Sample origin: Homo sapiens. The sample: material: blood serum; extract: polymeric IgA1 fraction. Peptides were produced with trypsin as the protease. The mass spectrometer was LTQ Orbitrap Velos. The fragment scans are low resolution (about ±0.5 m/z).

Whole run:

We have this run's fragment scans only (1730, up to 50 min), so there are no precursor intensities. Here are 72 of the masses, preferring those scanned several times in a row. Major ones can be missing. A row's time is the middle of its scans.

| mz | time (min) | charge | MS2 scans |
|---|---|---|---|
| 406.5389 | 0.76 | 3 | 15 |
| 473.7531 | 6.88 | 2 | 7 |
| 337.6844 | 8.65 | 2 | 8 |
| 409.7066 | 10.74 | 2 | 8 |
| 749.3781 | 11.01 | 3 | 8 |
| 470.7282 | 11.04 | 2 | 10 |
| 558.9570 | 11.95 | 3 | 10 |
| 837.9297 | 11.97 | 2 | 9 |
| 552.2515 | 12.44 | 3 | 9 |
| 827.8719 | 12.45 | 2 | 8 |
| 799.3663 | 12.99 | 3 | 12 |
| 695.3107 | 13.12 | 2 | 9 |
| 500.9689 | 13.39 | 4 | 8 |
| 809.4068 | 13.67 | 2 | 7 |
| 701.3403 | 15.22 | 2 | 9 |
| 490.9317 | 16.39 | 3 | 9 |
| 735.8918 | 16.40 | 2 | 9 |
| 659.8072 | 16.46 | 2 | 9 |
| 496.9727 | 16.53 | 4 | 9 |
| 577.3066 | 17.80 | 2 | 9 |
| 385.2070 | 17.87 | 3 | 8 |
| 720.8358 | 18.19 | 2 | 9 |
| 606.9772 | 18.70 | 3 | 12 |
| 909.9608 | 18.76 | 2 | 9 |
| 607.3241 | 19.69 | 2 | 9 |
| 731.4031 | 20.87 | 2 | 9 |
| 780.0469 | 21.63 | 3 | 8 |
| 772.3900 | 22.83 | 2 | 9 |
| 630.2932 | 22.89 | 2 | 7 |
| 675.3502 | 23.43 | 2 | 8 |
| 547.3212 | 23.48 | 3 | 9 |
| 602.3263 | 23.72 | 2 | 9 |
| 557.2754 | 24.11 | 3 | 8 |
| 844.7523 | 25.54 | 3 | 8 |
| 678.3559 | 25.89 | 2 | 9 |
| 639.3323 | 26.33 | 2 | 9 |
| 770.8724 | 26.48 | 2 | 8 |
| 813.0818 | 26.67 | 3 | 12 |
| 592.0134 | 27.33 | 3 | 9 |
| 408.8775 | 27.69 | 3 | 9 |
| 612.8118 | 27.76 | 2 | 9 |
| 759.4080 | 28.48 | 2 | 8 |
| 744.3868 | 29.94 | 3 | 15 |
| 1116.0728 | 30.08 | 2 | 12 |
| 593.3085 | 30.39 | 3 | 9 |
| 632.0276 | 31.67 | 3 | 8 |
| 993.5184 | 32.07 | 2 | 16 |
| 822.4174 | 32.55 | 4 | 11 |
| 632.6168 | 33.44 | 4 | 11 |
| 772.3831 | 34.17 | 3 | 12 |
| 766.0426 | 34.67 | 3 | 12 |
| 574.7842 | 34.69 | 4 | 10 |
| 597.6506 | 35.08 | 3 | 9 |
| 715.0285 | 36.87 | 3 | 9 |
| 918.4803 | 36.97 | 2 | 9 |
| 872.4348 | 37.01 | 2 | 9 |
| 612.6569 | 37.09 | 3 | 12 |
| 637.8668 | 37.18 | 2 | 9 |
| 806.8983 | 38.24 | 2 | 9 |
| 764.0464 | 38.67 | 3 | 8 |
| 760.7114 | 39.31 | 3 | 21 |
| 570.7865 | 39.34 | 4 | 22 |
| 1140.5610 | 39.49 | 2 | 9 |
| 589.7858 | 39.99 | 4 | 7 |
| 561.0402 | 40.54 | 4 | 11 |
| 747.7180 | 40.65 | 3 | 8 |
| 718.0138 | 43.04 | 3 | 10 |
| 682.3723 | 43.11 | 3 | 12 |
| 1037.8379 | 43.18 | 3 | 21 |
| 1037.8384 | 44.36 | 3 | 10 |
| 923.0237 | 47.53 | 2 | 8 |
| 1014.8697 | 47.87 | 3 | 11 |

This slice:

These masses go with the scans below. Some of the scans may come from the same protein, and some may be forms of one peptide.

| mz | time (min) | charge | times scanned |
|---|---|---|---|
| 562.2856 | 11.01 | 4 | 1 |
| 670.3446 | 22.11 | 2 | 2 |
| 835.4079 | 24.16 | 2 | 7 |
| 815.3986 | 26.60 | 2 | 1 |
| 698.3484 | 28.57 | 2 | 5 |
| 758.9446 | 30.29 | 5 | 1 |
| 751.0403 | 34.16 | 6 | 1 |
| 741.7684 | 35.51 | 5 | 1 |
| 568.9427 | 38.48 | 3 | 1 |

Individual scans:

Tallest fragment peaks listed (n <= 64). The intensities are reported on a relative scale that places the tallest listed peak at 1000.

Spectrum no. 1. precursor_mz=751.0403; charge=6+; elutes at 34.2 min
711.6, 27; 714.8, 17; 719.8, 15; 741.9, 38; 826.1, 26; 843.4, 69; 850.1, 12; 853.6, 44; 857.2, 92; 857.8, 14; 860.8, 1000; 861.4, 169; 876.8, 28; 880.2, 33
Peak assignments:
* 860.8 = y14++
Peptide candidates:
1. LTHSEAYPHFMSILHHCLQM[+15.9949]PYKRSGNTVQYWLLLDR - 30%
2. LTHSEAYPHFM[+15.9949]SILHHCLQMPYKRSGNTVQYWLLLDR - 25%
From: Disheveled-associated activator of morphogenesis 1 (DAAM1, Q9Y4D1), if the peptide is right

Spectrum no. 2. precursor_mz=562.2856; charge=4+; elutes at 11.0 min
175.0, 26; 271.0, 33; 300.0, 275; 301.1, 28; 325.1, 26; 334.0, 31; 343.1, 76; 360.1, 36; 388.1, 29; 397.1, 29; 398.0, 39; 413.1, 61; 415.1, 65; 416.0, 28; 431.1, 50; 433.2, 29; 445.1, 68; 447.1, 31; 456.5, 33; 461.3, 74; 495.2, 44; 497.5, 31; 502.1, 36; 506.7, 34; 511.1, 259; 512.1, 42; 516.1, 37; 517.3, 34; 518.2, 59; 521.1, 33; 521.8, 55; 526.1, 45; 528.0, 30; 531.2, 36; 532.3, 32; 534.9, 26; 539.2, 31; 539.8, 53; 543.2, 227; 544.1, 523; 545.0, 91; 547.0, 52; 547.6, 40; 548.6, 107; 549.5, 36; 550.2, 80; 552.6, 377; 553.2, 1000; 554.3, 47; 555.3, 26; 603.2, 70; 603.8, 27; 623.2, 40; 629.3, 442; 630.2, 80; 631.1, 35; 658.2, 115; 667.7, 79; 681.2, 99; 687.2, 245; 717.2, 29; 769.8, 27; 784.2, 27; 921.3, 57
Peak assignments:
* 175.0 = y1
* 531.2 = y4
* 681.2 = b12++
* 687.2 = a6
Peptide candidates:
1. WNCSSHSKAFGRILQQDIR - 90%
From: Protein Wnt-6 (WNT6, Q9Y6F9)

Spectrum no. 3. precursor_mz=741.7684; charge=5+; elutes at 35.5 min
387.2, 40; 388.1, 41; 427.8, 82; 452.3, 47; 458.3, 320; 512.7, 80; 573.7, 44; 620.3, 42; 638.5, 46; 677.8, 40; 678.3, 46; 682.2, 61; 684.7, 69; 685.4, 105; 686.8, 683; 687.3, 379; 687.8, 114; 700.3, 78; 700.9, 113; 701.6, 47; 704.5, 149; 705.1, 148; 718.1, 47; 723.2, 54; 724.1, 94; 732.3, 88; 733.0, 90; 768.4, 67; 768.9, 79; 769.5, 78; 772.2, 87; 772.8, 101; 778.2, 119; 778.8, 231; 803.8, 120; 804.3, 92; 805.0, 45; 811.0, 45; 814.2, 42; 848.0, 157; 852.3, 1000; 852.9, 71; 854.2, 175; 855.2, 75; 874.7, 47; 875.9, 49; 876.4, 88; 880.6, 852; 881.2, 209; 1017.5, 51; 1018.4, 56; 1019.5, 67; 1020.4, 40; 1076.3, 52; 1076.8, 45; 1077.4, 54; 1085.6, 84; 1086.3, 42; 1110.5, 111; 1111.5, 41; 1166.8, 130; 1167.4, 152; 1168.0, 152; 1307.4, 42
Peak assignments:
* 852.3 = b14++
* 1085.6 = y18-H2O++
* 1110.5 = b10-NH3
* 1111.5 = b10-NH3 iso1
Peptide candidates:
1. LQVLDLQDVCENFWM[+15.9949]VWSEAM[+15.9949]ARGCFLNAKR - 45%
From: PRAME family member 25 (PRAMEF25, A6NGN4) (or a close relative), if the peptide is right

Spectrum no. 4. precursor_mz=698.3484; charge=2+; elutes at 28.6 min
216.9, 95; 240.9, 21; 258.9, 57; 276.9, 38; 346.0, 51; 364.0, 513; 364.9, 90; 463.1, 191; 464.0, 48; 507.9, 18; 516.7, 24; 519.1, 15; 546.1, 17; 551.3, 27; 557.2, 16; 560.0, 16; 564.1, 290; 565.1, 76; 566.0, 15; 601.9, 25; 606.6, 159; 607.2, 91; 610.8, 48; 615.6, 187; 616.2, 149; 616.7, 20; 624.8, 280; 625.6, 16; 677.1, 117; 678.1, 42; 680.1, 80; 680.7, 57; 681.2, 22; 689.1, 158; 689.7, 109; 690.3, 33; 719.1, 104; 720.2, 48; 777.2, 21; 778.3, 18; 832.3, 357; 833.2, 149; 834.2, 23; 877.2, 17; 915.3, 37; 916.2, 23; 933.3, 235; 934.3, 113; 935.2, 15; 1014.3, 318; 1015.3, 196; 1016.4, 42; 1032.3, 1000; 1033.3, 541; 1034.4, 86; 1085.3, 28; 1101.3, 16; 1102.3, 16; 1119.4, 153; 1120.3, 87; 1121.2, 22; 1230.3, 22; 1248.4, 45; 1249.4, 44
Peak assignments:
* 276.9 = y2
* 364.0 = y3
* 463.1 = y4
* 564.1 = y5
* 677.1 = y6
* 1014.3 = y9
* 1085.3 = y10
* 519.1 = b4
* 719.1 = b6
* 832.3 = b7
* 933.3 = b8
* 1032.3 = b9
* 516.7 = b9++
* 1119.4 = b10
* 1248.4 = b11
* 624.8 = b11++
* 258.9 = y2-H2O
* 346.0 = y3-H2O
* 915.3 = b8-H2O
* 1230.3 = b11-H2O
* 615.6 = b11-H2O++
* 689.1 = precursor-H2O++
* 364.9 = y3 iso1
* 464.0 = y4 iso1
* 565.1 = y5 iso1
* 678.1 = y6 iso1
* 720.2 = b6 iso1
* 833.2 = b7 iso1
* 916.2 = b8-H2O iso1
* 934.3 = b8 iso1
* 1015.3 = y9 iso1
* 1033.3 = b9 iso1
* 1120.3 = b10 iso1
* 1249.4 = b11 iso1
Peptide candidates:
1. YFAHSILTVSEE - 99%
From: Immunoglobulin heavy constant mu (IGHM, P01871) (or a close relative)

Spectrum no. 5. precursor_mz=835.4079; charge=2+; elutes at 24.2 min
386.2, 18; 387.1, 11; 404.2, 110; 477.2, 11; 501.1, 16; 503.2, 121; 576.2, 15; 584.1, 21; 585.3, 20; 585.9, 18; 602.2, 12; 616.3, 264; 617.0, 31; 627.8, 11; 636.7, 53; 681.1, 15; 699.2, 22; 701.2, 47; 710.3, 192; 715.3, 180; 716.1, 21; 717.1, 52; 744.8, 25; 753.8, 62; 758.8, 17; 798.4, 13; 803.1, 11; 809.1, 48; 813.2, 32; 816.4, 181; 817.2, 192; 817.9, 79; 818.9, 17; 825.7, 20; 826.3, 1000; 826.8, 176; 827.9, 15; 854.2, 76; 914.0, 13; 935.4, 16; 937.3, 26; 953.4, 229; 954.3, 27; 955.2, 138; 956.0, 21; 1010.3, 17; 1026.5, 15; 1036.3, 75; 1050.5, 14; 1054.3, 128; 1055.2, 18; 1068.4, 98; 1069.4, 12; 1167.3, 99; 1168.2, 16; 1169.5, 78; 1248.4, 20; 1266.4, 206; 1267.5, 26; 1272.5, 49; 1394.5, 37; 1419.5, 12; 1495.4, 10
Peak assignments:
* 404.2 = y3
* 503.2 = y4
* 616.3 = y5
* 715.3 = y6
* 816.4 = y7
* 953.4 = y8
* 1068.4 = y9
* 1169.5 = y10
* 1272.5 = y11
* 636.7 = y11++
* 710.3 = y12++
* 753.8 = y13++
* 717.1 = b6
* 854.2 = b7
* 955.2 = b8
* 1054.3 = b9
* 1167.3 = b10
* 1266.4 = b11
* 1394.5 = b12
* 701.2 = y12-H2O++
* 744.8 = y13-H2O++
* 584.1 = b5-H2O
* 699.2 = b6-H2O
* 937.3 = b8-H2O
* 1036.3 = b9-H2O
* 826.3 = precursor-H2O++
* 954.3 = y8 iso1
* 1055.2 = b9 iso1
* 1069.4 = y9 iso1
* 1168.2 = b10 iso1
* 1267.5 = b11 iso1
Peptide candidates:
1. YSFCTDHTVLVQTR - 99%
From: Fibronectin (FN1, P02751)

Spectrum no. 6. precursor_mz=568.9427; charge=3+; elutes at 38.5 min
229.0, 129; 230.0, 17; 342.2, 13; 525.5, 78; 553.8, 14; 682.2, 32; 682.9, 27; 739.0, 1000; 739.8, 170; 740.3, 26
Peak assignments:
* 739.0 = y13++
* 229.0 = b2
Peptide candidates:
1. VEEQAILDAMAEETR - 60%
From: E3 ubiquitin-protein ligase TRIM35 (TRIM35, Q9UPQ4), if the peptide is right

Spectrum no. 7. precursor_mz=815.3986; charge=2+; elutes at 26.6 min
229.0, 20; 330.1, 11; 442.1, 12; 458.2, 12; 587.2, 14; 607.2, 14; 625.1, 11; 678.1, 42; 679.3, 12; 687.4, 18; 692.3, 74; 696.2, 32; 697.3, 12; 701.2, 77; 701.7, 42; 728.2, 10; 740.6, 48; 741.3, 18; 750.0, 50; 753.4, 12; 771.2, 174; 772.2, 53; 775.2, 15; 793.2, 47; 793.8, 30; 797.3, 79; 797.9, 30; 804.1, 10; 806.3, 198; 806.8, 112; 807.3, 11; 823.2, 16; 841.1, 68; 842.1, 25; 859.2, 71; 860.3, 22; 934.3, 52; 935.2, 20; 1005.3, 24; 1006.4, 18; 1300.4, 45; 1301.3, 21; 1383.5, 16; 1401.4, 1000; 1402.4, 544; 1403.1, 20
Peak assignments:
* 229.0 = y2
* 771.2 = y7
* 934.3 = y8
* 1005.3 = y9
* 625.1 = b6
* 696.2 = b7
* 859.2 = b8
* 1300.4 = b12
* 1401.4 = b13
* 701.2 = b13++
* 678.1 = b7-H2O
* 841.1 = b8-H2O
* 806.3 = precursor-H2O++
* 697.3 = b7 iso1
* 772.2 = y7 iso1
* 842.1 = b8-H2O iso1
* 860.3 = b8 iso1
* 935.2 = y8 iso1
* 1006.4 = y9 iso1
* 1301.3 = b12 iso1
* 1402.4 = b13 iso1
Peptide candidates:
1. TFTCTAAYPESKTPL - 99%
From: Immunoglobulin heavy constant alpha 1 (IGHA1, P01876)

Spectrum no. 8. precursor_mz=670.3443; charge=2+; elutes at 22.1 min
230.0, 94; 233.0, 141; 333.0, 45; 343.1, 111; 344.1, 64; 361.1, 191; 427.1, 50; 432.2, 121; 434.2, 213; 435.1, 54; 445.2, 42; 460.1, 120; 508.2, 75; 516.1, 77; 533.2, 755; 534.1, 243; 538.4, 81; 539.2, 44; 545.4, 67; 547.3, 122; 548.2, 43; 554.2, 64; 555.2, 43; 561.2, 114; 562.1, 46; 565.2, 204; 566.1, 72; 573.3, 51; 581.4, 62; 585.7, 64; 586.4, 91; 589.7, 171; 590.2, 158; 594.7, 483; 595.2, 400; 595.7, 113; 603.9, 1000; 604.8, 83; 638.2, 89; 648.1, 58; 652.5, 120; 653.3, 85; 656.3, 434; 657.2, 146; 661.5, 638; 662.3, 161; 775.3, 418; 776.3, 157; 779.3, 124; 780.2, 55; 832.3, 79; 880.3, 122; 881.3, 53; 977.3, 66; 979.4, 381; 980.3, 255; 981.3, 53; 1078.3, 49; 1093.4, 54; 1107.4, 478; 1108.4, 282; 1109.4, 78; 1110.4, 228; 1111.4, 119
Peak assignments:
* 233.0 = y2
* 361.1 = y3
* 508.2 = y4
* 565.2 = y5
* 779.3 = y7
* 880.3 = y8
* 1110.4 = y10
* 230.0 = b2
* 460.1 = b4
* 561.2 = b5
* 775.3 = b7
* 832.3 = b8
* 979.4 = b9
* 1107.4 = b10
* 554.2 = b10++
* 603.9 = b11++
* 343.1 = y3-H2O
* 648.1 = y6-H2O
* 1093.4 = y10-NH3
* 656.3 = b6-H2O
* 432.2 = a4
* 533.2 = a5
* 661.5 = precursor-H2O++
* 562.1 = b5 iso1
* 566.1 = y5 iso1
* 776.3 = b7 iso1
* 780.2 = y7 iso1
* 881.3 = y8 iso1
* 980.3 = b9 iso1
* 1108.4 = b10 iso1
* 1111.4 = y10 iso1
Peptide candidates:
1. TKTETITGFQVD - 99%
From: Fibronectin (FN1, P02751)

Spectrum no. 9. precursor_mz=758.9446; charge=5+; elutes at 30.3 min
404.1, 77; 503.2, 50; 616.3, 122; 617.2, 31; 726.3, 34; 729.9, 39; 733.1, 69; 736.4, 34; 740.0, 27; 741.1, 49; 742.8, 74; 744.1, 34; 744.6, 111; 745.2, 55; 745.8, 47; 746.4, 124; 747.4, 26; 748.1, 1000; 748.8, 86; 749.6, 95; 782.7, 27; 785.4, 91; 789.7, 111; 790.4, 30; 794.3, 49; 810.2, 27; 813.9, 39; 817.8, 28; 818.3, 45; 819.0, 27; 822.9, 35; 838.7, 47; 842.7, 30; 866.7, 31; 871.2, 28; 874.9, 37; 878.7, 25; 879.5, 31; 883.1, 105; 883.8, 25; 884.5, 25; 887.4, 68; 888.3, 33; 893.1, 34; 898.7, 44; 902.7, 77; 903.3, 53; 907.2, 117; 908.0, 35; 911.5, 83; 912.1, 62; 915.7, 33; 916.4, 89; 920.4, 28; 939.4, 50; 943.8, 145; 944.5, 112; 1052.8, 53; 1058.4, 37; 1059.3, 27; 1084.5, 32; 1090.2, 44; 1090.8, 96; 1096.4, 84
Against scan 5, this peptide measures about 2120.89 Da heavier. The peaks in common include that scan's y3, y4 and y5.
Peak assignments:
* 404.1 = y3
* 503.2 = y4
* 616.3 = y5
* 617.2 = y5 iso1
Peptide candidates:
1. QDGHLWCSTTSNYEQDQKYSFCTDHTVLVQTR - 60%
From: Fibronectin (FN1, P02751), if the peptide is right

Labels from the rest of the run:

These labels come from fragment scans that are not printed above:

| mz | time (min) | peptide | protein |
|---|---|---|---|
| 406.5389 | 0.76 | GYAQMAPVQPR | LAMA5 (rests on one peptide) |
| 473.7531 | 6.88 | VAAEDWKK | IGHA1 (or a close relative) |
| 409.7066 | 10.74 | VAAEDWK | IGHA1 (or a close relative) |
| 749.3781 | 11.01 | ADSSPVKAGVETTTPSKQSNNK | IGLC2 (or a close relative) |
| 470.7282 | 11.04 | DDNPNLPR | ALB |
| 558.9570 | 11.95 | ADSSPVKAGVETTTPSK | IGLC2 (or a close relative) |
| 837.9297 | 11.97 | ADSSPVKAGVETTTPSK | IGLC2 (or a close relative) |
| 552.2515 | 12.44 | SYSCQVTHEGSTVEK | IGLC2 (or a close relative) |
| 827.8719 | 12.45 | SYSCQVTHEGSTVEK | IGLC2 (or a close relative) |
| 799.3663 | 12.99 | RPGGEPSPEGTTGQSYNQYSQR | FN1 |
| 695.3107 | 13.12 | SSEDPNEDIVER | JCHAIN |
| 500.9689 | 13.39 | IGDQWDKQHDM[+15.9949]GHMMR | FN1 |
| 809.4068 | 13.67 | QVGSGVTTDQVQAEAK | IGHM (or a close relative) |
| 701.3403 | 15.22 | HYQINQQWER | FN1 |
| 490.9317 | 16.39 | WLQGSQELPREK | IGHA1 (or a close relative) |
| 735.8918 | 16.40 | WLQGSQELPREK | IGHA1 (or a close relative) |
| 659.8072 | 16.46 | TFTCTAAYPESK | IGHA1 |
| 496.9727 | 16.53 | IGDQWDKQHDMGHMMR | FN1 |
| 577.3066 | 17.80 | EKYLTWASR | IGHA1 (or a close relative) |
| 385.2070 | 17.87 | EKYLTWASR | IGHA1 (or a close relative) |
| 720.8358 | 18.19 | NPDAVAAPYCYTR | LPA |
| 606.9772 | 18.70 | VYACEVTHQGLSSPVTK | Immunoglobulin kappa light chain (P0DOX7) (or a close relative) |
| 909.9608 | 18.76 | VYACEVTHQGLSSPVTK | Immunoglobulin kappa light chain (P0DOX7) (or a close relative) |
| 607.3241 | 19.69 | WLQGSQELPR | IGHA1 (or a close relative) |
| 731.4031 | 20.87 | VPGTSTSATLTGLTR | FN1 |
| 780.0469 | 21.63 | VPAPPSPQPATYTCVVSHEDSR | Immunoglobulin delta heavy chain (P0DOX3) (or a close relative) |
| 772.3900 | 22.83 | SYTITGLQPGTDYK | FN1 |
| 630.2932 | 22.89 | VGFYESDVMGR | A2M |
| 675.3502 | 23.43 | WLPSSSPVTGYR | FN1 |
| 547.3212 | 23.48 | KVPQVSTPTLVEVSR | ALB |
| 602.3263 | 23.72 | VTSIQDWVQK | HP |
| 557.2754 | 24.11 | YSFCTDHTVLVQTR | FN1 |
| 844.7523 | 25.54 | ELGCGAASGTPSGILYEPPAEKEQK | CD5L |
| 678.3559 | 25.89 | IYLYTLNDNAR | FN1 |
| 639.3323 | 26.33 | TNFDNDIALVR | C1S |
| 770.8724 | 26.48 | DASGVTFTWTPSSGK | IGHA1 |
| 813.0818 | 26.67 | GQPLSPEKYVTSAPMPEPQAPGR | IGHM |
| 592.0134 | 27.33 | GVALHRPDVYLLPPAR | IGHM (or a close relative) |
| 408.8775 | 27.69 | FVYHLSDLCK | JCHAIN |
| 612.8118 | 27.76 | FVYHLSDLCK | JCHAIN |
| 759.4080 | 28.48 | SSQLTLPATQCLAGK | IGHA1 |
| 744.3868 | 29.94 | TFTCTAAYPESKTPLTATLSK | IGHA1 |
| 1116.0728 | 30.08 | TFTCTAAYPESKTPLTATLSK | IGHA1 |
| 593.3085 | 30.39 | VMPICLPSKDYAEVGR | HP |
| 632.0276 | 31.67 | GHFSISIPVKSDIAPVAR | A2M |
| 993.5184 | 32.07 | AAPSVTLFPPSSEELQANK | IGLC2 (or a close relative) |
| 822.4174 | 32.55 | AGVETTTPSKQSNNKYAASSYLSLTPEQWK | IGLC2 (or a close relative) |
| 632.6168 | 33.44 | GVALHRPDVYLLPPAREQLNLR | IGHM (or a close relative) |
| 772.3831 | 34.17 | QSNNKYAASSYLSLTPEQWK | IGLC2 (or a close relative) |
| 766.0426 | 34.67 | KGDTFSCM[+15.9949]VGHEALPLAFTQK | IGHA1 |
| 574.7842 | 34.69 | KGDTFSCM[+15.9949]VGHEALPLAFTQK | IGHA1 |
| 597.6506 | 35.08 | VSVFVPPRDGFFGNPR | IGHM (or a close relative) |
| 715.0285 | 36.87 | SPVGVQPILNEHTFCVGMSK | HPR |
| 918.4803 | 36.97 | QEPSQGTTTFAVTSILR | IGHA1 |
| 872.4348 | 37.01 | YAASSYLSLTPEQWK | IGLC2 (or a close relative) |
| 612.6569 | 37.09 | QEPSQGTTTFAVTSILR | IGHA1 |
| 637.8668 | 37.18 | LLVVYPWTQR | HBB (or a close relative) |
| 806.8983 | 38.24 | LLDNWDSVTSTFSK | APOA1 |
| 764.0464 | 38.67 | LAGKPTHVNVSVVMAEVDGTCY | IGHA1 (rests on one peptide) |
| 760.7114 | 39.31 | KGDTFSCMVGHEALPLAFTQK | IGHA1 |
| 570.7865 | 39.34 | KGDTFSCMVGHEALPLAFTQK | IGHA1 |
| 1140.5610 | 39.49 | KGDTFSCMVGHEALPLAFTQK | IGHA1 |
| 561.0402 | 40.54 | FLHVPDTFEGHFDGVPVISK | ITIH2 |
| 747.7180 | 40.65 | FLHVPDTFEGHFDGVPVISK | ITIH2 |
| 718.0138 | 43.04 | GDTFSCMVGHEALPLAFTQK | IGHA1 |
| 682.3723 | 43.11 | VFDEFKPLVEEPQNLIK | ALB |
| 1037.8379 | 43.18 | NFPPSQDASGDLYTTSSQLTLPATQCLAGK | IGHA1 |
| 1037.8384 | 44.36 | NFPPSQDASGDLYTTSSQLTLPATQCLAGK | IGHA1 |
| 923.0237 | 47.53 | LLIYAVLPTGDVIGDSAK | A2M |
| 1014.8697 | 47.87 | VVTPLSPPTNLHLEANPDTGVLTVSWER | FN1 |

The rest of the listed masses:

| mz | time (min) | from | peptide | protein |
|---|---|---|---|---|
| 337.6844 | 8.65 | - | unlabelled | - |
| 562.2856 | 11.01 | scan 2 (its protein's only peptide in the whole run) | WNCSSHSKAFGRILQQDIR | WNT6 (rests on one peptide) |
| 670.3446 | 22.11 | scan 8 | TKTETITGFQVD | FN1 |
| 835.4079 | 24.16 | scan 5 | YSFCTDHTVLVQTR | FN1 |
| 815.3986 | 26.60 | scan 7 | TFTCTAAYPESKTPL | IGHA1 |
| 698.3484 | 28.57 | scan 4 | YFAHSILTVSEE | IGHM (or a close relative) |
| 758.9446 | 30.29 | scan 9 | QDGHLWCSTTSNYEQDQKYSFCTDHTVLVQTR (uncertain) | FN1, if the peptide is right |
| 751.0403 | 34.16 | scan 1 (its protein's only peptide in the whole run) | LTHSEAYPHFMSILHHCLQM[+15.9949]PYKRSGNTVQYWLLLDR (only a guess) | DAAM1, if the peptide is right (rests on one peptide) |
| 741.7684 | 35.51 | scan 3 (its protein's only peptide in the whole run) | LQVLDLQDVCENFWM[+15.9949]VWSEAM[+15.9949]ARGCFLNAKR (only a guess) | PRAMEF25 (or a close relative), if the peptide is right (rests on one peptide) |
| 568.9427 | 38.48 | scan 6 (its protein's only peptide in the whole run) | VEEQAILDAMAEETR (uncertain) | TRIM35, if the peptide is right (rests on one peptide) |
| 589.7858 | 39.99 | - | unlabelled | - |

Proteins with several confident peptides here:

- Scans 5 and 8: 2 peptides of Fibronectin (FN1, P02751). These scans cover residues 398-411 and 1927-1938 of its 2477 residues. Scan 9 may belong here too.